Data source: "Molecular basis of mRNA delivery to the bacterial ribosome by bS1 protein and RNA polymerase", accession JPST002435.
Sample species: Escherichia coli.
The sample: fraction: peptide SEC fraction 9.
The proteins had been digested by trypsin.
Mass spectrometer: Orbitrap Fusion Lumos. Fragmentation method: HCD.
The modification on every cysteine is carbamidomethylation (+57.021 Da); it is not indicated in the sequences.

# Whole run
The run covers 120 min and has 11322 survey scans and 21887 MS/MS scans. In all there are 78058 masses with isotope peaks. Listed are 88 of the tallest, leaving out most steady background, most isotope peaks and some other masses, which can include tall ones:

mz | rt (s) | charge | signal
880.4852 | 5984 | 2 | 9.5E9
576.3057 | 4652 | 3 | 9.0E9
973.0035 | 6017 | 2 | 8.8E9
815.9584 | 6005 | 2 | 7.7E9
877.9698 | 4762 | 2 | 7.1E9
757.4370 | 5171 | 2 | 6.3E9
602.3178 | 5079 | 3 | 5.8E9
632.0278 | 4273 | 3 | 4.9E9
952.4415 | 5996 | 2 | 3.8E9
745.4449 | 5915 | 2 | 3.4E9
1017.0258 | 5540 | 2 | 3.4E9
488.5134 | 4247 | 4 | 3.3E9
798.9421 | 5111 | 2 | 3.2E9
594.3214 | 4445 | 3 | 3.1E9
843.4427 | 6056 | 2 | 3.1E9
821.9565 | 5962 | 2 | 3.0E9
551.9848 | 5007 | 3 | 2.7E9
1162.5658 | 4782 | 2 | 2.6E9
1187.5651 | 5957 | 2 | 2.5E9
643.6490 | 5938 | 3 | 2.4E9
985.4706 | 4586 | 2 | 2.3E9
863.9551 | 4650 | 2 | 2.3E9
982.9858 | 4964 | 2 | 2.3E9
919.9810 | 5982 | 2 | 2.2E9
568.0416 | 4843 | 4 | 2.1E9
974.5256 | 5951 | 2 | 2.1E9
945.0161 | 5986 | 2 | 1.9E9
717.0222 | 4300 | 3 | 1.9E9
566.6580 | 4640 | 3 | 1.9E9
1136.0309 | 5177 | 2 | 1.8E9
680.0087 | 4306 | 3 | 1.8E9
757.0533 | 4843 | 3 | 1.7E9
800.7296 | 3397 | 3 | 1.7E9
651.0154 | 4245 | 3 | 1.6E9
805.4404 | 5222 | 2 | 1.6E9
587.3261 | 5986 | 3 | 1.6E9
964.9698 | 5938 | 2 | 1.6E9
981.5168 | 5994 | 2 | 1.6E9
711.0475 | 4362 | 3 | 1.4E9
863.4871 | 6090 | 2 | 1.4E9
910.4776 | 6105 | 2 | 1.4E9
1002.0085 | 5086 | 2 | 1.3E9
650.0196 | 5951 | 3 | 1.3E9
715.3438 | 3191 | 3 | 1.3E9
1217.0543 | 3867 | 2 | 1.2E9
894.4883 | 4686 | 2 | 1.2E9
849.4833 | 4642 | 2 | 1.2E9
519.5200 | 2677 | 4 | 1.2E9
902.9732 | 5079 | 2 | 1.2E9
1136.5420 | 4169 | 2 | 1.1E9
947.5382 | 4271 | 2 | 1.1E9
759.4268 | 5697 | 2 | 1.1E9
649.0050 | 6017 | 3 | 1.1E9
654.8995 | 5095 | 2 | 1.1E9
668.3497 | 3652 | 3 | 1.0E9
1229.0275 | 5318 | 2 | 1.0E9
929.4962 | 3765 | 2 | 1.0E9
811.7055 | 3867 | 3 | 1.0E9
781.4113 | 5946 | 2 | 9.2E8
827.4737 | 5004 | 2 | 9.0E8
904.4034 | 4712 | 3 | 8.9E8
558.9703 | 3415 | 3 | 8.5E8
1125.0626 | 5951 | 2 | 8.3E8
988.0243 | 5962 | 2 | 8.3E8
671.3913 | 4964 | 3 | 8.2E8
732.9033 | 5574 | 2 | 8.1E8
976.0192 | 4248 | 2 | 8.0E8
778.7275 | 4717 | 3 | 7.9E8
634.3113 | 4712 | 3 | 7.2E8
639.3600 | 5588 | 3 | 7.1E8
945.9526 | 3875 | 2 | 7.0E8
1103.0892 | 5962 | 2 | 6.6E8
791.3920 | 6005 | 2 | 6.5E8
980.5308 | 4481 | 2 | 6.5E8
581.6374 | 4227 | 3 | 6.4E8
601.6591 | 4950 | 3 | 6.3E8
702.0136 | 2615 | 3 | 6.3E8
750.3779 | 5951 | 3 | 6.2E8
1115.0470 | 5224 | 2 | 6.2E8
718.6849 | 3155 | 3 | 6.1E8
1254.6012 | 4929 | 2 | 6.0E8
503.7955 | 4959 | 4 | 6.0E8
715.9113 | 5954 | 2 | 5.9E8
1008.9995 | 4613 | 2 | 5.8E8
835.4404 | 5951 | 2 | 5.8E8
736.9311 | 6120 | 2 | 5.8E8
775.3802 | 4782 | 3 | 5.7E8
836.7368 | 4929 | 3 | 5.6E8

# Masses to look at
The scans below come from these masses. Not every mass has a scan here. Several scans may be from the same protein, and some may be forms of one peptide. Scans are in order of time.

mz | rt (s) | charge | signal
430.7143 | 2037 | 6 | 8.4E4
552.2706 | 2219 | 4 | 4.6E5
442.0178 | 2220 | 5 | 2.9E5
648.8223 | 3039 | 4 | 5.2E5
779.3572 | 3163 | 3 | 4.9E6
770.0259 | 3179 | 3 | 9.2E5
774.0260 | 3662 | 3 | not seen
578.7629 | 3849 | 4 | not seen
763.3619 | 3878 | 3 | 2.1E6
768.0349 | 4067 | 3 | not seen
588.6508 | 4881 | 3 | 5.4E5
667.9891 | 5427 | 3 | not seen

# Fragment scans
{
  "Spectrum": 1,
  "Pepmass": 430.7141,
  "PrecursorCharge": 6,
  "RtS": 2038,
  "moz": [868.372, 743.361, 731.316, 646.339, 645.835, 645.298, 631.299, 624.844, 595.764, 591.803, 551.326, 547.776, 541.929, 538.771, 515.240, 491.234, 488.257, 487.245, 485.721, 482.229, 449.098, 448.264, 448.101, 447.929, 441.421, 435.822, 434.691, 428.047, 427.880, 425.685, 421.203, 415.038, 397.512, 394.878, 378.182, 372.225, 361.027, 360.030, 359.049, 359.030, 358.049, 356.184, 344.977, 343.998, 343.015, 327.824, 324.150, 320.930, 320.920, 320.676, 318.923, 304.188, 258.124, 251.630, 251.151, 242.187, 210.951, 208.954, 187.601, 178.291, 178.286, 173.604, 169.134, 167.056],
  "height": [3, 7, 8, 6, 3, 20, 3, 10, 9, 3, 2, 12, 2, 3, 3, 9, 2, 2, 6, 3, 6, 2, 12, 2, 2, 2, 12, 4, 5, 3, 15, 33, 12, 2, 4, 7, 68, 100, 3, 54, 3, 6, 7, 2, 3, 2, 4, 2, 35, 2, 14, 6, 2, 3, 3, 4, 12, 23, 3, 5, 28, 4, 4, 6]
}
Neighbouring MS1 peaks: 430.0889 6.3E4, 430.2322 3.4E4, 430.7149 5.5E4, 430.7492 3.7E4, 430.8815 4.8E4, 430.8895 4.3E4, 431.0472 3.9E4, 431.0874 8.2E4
Assigned peaks: 645.298 b11^2; 547.776 y9^2; 397.512 b10^3; 434.691 y7^2; 491.234 y8^2; 595.764 b10^2; 731.316 y6; 743.361 b13^2; 356.184 b3-18; 485.721 b8^2; 427.880 precursor-17^6; 428.047 precursor-17^6+i; 324.150 b8^3; 378.182 y3; 482.229 y8-18^2; 645.835 y11^2; 425.685 y7-18^2; 538.771 y9-18^2; 251.630 b4^2; 515.240 y4; 868.372 y7; 187.601 b3^2; 258.124 y4^2; 327.824 y8^3
Potential peptides:
#1 HVHQMAEHYGVPVILHTDHCAK, probability 0.99

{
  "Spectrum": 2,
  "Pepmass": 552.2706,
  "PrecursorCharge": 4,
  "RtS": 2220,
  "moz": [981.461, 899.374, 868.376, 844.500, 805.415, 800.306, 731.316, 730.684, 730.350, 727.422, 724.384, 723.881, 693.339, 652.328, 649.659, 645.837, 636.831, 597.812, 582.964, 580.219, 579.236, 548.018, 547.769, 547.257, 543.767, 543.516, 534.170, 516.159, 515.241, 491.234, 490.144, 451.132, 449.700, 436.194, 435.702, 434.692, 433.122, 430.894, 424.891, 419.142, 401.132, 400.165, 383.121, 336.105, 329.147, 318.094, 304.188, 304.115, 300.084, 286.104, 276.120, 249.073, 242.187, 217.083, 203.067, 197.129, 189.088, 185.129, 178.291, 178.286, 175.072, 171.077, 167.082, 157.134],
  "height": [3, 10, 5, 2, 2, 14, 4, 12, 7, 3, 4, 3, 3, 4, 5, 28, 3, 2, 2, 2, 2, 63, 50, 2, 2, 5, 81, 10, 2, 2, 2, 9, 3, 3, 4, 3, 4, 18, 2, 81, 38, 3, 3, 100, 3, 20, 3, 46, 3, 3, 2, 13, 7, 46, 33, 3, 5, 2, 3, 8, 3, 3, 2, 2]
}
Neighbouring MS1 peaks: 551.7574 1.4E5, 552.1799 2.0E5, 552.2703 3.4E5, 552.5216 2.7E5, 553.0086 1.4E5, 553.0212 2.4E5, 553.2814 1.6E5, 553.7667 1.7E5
Against scan 1, the neutral mass is about 373.19 Da lighter. The peaks in common include that scan's y4, y6, y7, y7^2, y8^2 and y11^2.
Assigned peaks: 548.018 precursor-17^4; 645.837 y11^2; 430.894 y11^3; 800.306 b7-17; 899.374 b8-17; 649.659 y17^3; 868.376 y7; 731.316 y6; 724.384 y13^2+i; 981.461 y8; 400.165 b7-18^2; 723.881 y13^2; 636.831 y11-18^2; 693.339 y18^3; 434.692 y7^2; 449.700 b8-18^2; 805.415 y14^2; 579.236 b5-18; 582.964 y15^3; 580.219 b5-17; 515.241 y4; 491.234 y8^2
Potential peptides:
#1 QMAEHYGVPVILHTDHCAK, probability 0.99

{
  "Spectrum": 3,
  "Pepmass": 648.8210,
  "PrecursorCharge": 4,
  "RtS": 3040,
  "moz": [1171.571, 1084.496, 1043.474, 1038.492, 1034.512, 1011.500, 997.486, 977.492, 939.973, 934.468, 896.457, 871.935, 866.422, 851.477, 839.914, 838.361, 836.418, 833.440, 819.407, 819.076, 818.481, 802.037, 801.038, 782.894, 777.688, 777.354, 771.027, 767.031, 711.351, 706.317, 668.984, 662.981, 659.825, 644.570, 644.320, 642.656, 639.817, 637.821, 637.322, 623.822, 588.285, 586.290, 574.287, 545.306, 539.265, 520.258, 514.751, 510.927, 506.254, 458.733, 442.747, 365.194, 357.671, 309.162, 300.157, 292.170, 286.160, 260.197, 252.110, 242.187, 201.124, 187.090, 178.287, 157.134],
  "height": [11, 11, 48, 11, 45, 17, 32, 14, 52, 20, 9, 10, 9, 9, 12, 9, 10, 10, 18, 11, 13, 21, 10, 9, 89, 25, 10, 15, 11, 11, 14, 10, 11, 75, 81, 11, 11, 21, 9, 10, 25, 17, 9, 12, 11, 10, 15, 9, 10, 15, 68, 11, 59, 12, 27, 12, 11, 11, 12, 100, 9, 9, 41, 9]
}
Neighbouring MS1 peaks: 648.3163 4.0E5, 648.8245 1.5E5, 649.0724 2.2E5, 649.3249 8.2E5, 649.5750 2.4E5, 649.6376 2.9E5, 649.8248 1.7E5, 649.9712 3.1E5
Assigned peaks: 242.187 y2-18; 644.320 precursor-18^4; 644.570 precursor-17^4; 357.671 b6^2; 939.973 y18^2; 1034.512 y11; 997.486 y19^2; 300.157 b5^2; 588.285 b10^2; 637.821 b11^2; 819.407 y23^3+i; 586.290 y12^2; 514.751 b9^2; 977.492 y10; 668.984 b19^3; 252.110 b2; 839.914 y16^2; 1171.571 y12; 539.265 b14^3; 260.197 y2; 286.160 y5-17^2; 659.825 y13^2; 365.194 b3; 1038.492 b20^2; 711.351 b12^2; 819.076 y23^3; 520.258 b13^3; 833.440 y8; 201.124 internal SL; 782.894 y15^2; 896.457 y17^2
Potential peptides:
#1 HNLPHN(deam)SLNFVFHGGSGSTAQEIK, probability 0.99

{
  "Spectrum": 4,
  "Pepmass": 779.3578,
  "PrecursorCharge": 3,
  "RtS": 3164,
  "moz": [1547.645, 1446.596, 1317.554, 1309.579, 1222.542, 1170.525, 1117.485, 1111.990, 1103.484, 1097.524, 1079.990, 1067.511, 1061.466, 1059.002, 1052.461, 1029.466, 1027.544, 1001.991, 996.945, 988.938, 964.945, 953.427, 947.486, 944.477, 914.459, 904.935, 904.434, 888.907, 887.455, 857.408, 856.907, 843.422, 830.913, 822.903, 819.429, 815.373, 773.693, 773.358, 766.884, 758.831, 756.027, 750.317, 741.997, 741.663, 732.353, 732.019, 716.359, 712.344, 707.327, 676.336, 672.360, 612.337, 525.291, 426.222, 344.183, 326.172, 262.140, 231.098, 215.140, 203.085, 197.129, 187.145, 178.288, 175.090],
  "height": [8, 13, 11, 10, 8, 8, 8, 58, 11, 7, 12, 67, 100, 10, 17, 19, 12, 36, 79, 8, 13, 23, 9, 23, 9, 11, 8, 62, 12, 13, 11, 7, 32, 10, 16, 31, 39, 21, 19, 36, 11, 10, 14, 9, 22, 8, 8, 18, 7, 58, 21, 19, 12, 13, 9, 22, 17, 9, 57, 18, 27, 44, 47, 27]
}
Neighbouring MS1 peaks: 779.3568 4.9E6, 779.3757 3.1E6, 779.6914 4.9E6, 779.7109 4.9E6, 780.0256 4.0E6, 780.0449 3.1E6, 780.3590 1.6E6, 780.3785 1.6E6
Assigned peaks: 1061.466 y17^2; 996.945 y16^2; 888.907 y14^2; 676.336 y6; 1111.990 y18^2; 215.140 b2; 187.145 a2; 758.831 y12^2; 815.373 y13^2; 197.129 b2-18; 953.427 y15^2; 326.172 b3-18; 773.358 b12^2; 612.337 y6-64; 1029.466 y17-64^2; 1052.461 y17-18^2; 262.140 y2; 741.997 y18^3+i; 857.408 y14-64^2+i; 964.945 y16-64^2; 1079.990 y18-64^2; 856.907 y14-64^2; 1103.484 y18-17^2; 750.317 y12-17^2; 344.183 b3; 741.663 y18^3; 231.098 internal TE; 1170.525 y10; 707.327 b6
Potential peptides:
#1 ITESEFLW(diox)QHNQDPM(ox)AVDK, probability 0.85

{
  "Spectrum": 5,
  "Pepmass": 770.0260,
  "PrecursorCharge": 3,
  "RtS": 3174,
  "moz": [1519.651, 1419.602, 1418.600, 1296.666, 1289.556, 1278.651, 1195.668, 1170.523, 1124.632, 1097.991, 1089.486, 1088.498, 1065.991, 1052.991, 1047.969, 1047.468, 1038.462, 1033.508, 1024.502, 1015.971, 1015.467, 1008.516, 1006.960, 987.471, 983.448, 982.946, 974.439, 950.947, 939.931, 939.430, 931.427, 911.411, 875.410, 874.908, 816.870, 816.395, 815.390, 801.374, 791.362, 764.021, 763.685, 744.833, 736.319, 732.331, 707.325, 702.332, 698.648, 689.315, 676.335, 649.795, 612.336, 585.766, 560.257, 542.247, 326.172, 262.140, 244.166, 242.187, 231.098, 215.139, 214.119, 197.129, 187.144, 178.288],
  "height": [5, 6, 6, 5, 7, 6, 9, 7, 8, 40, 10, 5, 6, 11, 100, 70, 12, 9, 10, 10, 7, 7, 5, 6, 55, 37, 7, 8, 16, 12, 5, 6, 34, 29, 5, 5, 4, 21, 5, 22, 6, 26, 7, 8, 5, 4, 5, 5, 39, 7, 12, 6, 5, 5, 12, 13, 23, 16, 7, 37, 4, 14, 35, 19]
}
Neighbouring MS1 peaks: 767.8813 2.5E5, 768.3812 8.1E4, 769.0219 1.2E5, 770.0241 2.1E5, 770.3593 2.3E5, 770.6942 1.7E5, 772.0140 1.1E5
Against scan 4, this peptide measures about 28.00 Da lighter. The peaks in common include scan 4's b2, b6, y2, y6 and y10. Shifted by that mass, divided by the ion's charge: scan 4's y12^2 to 744.833, y13^2 to 801.374, y14^2 to 874.908, y15^2 to 939.430, y16^2 to 982.946.
Assigned peaks: 1047.969 y17^2+i; 1047.468 y17^2; 983.448 y16^2+i; 1097.991 y18^2; 676.335 y6; 982.946 y16^2; 215.139 b2; 187.144 a2; 875.410 y14^2+i; 874.908 y14^2; 744.833 y12^2; 764.021 precursor-18^3; 801.374 y13^2; 939.931 y15^2+i; 197.129 b2-18; 262.140 y2; 326.172 b3-18; 939.430 y15^2; 1038.462 y17-18^2; 612.336 y6-64; 1015.971 y17-64^2+i; 1089.486 y18-17^2; 950.947 y16-64^2; 732.331 y18^3; 1170.523 y10; 736.319 y12-17^2; 649.795 y11^2; 231.098 internal TE; 974.439 b16^2; 1015.467 y17-64^2; 585.766 y10^2; 1065.991 y18-64^2; 791.362 y7; 816.870 b13^2; 560.257 b5; 707.325 b6; 542.247 b5-18; 698.648 y17^3; 689.315 b6-18
Potential peptides:
#1 ITESEFLW(kyn)QHNQDPM(ox)AVDK, probability 0.90

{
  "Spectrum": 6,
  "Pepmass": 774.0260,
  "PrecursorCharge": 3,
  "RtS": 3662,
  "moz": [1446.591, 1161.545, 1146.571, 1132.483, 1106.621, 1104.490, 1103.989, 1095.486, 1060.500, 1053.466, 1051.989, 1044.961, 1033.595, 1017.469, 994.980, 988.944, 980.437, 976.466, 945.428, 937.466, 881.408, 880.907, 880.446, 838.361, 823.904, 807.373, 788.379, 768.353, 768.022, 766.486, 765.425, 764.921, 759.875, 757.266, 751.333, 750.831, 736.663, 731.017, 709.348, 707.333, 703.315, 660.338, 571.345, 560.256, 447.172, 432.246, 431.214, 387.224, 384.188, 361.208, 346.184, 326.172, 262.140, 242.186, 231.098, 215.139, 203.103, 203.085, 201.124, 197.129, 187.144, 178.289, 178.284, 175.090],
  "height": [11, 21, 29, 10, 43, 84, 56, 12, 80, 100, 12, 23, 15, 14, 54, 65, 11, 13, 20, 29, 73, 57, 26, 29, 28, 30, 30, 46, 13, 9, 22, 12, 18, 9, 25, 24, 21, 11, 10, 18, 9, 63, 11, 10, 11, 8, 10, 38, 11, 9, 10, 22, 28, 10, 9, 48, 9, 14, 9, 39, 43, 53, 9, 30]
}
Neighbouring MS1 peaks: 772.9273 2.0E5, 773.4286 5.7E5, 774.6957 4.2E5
Compared with scan 4, this peptide measures about 16.00 Da lighter. The peaks in common include scan 4's b2 and y2. Shifted by that mass, divided by the ion's charge: that scan's y6 to 660.338, y12^2 to 750.831, y13^2 to 807.373, y14^2 to 880.907, y15^2 to 945.428.
Assigned peaks: 1053.466 y17^2; 1104.490 y18^2+i; 881.408 y14^2+i; 988.944 y16^2; 660.338 y6; 880.907 y14^2; 1103.989 y18^2; 215.139 b2; 768.353 precursor-17^3; 187.144 a2; 197.129 b2-18; 807.373 y13^2; 175.090 internal MA-28; 262.140 y2; 751.333 y12^2+i; 750.831 y12^2; 1044.961 y17-17^2; 326.172 b3-18; 945.428 y15^2; 203.085 internal MA; 1017.469 y9; 768.022 precursor-18^3; 1095.486 y18-17^2; 980.437 b16^2; 447.172 internal TESE; 560.256 b5; 431.214 b4; 231.098 internal TE; 203.103 internal TE-28; 361.208 y3; 432.246 y4
Potential peptides:
#1 ITESEFLW(diox)QHNQDPMAVDK, probability 0.85

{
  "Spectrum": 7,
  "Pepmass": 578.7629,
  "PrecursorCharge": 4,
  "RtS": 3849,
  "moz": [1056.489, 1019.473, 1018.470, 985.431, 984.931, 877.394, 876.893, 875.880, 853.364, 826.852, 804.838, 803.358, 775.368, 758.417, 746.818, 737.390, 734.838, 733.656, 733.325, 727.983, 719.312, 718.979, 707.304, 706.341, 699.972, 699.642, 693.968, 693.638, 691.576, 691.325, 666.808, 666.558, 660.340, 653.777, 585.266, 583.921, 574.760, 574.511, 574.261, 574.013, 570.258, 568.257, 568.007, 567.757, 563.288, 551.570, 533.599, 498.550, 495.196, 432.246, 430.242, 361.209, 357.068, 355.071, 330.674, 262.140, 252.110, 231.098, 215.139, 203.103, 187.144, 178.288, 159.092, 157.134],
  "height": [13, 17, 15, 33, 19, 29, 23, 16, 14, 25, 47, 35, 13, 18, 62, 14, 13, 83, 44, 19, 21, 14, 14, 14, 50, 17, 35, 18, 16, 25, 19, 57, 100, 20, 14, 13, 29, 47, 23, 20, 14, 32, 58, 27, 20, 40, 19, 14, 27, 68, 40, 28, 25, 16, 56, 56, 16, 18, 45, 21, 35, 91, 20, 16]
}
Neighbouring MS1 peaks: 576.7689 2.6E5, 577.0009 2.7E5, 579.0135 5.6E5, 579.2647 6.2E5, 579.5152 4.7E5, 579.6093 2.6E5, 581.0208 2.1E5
Against scan 6, the neutral mass is about 8.03 Da lighter. Shared peaks include scan 6's b2, y2, y3, y4 and y6. Moved by the same mass, divided by the ion's charge: scan 6's y12^2 to 746.818, y13^2 to 803.358, y14^2 to 876.893, y16^2 to 984.931.
Assigned peaks: 660.340 y6; 733.656 y18^3; 432.246 y4; 746.818 y12^2; 262.140 y2; 330.674 y6^2; 699.972 y17^3; 574.511 precursor-17^4; 215.139 b2; 187.144 a2; 803.358 y13^2; 985.431 y16^2+i; 877.394 y14^2+i; 574.760 precursor-17^4+i; 361.209 y3; 826.852 b13^2; 876.893 y14^2; 574.261 precursor-18^4; 203.103 internal TE-28; 563.288 y5; 653.777 y11^2; 159.092 immonium W; 984.931 y16^2; 231.098 internal TE; 252.110 internal HN
Potential peptides:
#1 ITESEFLWQHNQDPMAVDK, carrying an aluminium ion in place of three protons (+23.958 Da) at an undetermined site, probability 0.90

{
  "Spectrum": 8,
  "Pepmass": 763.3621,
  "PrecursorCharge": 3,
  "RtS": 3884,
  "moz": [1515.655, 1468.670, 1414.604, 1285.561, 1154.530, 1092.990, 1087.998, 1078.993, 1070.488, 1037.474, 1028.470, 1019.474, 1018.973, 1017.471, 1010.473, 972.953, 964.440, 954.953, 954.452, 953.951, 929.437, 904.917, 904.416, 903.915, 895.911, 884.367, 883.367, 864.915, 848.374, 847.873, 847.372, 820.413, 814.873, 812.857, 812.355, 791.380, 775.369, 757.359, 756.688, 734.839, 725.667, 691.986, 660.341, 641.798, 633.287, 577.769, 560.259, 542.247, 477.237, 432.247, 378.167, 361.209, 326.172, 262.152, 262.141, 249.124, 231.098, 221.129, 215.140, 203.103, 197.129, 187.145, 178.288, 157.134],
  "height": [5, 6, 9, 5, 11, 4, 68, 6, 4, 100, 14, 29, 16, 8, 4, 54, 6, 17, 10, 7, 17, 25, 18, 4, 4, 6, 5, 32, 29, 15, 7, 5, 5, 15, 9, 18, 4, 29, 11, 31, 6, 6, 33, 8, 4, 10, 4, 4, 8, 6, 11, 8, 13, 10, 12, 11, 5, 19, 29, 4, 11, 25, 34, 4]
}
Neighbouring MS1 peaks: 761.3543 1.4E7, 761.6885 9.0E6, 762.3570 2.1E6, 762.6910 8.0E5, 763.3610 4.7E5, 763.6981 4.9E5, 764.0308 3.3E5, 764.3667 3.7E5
Compared with scan 7, this peptide measures about 23.96 Da lighter. Shared peaks include scan 7's b2, y2, y3, y4 and y6. Moved by the same mass, divided by the ion's charge: that scan's b13^2 to 814.873, y11^2 to 641.798, y12^2 to 734.839, y13^2 to 791.380, y14^2 to 864.915.
Assigned peaks: 1037.474 y17^2; 1087.998 y18^2; 972.953 y16^2; 660.341 y6; 864.915 y14^2; 734.839 y12^2; 215.140 b2; 757.359 b12^2; 187.145 a2; 791.380 y13^2; 929.437 y15^2; 1028.470 y17-18^2; 326.172 b3-18; 262.141 y2; 1154.530 y10; 197.129 b2-18; 577.769 y10^2; 641.798 y11^2; 361.209 y3; 1017.471 y9; 477.237 internal SEFL; 725.667 y18^3; 691.986 y17^3; 1468.670 y12; 1078.993 y18-18^2; 432.247 y4; 964.440 b16^2; 231.098 internal TE; 820.413 b7; 814.873 b13^2; 560.259 b5; 542.247 b5-18; 633.287 y11-17^2; 203.103 internal TE-28; 775.369 y7
Potential peptides:
#1 ITESEFLWQHNQDPMAVDK, probability 0.99

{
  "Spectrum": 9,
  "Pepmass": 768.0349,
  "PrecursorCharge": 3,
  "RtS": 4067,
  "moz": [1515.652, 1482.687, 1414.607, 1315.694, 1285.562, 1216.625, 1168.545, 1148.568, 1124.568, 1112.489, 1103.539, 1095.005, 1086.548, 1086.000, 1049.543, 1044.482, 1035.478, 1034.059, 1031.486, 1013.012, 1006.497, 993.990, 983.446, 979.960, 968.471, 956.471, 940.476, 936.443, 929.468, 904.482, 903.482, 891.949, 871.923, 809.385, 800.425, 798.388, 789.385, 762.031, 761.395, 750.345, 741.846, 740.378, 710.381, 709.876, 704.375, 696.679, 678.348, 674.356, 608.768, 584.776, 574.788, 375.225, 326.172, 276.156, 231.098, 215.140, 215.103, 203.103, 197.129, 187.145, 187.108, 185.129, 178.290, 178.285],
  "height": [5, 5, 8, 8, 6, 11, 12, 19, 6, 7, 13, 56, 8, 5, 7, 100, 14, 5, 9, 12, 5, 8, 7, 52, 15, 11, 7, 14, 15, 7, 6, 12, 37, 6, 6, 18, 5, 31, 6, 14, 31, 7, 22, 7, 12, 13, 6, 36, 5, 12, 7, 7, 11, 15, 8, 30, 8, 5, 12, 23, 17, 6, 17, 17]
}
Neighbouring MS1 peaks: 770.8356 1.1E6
Assigned peaks: none
Potential peptides: none found

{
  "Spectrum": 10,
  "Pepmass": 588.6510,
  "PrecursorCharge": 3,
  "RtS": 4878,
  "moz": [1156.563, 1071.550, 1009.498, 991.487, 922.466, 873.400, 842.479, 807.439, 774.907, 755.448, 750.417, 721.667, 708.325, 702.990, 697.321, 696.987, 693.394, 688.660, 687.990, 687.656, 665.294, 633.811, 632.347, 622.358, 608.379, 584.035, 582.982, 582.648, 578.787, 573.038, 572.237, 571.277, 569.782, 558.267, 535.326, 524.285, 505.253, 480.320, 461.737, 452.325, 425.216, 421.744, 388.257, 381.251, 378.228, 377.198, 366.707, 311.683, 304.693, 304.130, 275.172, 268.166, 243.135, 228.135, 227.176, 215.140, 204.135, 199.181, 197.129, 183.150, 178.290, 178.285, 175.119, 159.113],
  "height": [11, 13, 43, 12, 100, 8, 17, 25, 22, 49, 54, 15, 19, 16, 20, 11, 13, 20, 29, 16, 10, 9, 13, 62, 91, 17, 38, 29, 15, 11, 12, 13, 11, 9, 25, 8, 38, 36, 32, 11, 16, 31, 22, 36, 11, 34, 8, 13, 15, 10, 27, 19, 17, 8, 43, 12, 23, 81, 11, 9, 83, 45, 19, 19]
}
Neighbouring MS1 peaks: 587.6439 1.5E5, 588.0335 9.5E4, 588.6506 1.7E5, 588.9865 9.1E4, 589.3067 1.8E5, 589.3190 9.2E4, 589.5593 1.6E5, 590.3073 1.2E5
Assigned peaks: 922.466 y10; 608.379 b6; 622.358 y6; 750.417 y8; 755.448 b7; 1009.498 y11; 505.253 y11^2; 582.982 precursor-18^3+i; 381.251 b4; 480.320 b5; 461.737 y10^2; 582.648 precursor-18^3; 275.172 y3; 535.326 y5; 807.439 y9; 204.135 y2; 388.257 y4; 268.166 b3; 842.479 b8; 578.787 y12^2; 693.394 y7; 311.683 y6^2; 1071.550 b11; 991.487 y11-18; 197.129 internal PV; 569.782 y12-18^2; 452.325 a5; 1156.563 y12; 633.811 y13-18^2; 366.707 y8-18^2; 228.135 internal VQ
Potential peptides:
#1 APVIVQFSN(deam)GGASFIAGK, probability 0.98

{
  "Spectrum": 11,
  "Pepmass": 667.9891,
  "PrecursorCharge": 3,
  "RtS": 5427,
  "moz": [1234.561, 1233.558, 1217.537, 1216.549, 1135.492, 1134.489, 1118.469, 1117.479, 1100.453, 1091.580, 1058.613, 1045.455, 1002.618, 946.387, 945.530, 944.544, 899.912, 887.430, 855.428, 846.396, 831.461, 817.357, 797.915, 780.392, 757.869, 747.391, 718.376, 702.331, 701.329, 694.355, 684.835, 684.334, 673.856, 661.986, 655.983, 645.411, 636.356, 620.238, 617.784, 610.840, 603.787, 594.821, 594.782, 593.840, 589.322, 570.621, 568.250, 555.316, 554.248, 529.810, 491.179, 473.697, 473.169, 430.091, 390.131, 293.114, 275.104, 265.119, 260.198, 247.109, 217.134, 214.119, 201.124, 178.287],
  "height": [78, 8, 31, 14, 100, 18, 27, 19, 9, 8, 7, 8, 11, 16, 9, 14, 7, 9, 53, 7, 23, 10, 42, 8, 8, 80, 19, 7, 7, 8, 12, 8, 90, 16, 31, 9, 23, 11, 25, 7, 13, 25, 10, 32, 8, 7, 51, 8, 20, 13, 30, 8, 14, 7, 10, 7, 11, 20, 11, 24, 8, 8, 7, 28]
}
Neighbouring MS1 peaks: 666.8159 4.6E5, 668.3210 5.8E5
Assigned peaks: 673.856 y12^2; 747.391 y13^2; 855.428 y15^2; 797.915 y14^2; 593.840 y11^2; 491.179 b4-18; 265.119 a2; 661.986 precursor-18^3; 529.810 y9^2; 260.198 y2; 275.104 b2-18; 390.131 b3-18; 945.530 y8; 589.322 y5; 1058.613 y9; 570.621 y15^3; 293.114 b2
Potential peptides:
#1 EYDTFCGAIDKLEAELK, probability 0.99

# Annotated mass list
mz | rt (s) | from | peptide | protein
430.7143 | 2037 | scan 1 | HVHQMAEHYGVPVILHTDHCAK | fbaA
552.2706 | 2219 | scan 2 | QMAEHYGVPVILHTDHCAK | fbaA
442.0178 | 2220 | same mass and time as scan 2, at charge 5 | QMAEHYGVPVILHTDHCAK | fbaA
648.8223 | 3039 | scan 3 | HNLPHN(deam)SLNFVFHGGSGSTAQEIK | fbaA
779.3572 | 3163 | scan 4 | ITESEFLW(diox)QHNQDPM(ox)AVDK | talB
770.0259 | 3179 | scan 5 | ITESEFLW(kyn)QHNQDPM(ox)AVDK | talB
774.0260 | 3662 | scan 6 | ITESEFLW(diox)QHNQDPMAVDK | talB
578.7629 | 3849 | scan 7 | ITESEFLWQHNQDPMAVDK plus an aluminium ion in place of three protons (+23.958 Da), site not determined | talB
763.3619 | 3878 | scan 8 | ITESEFLWQHNQDPMAVDK | talB
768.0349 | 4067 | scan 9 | unknown | -
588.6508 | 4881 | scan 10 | APVIVQFSN(deam)GGASFIAGK | fbaA
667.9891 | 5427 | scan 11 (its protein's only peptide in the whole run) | EYDTFCGAIDKLEAELK | mioC (rests on one peptide)

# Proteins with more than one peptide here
- Scans 1, 2, 3 and 10: 4 peptides of Fructose-bisphosphate aldolase class 2 (fbaA, P0AB72). These scans cover residues 55-72, 93-114 and 253-276 of its 359 residues.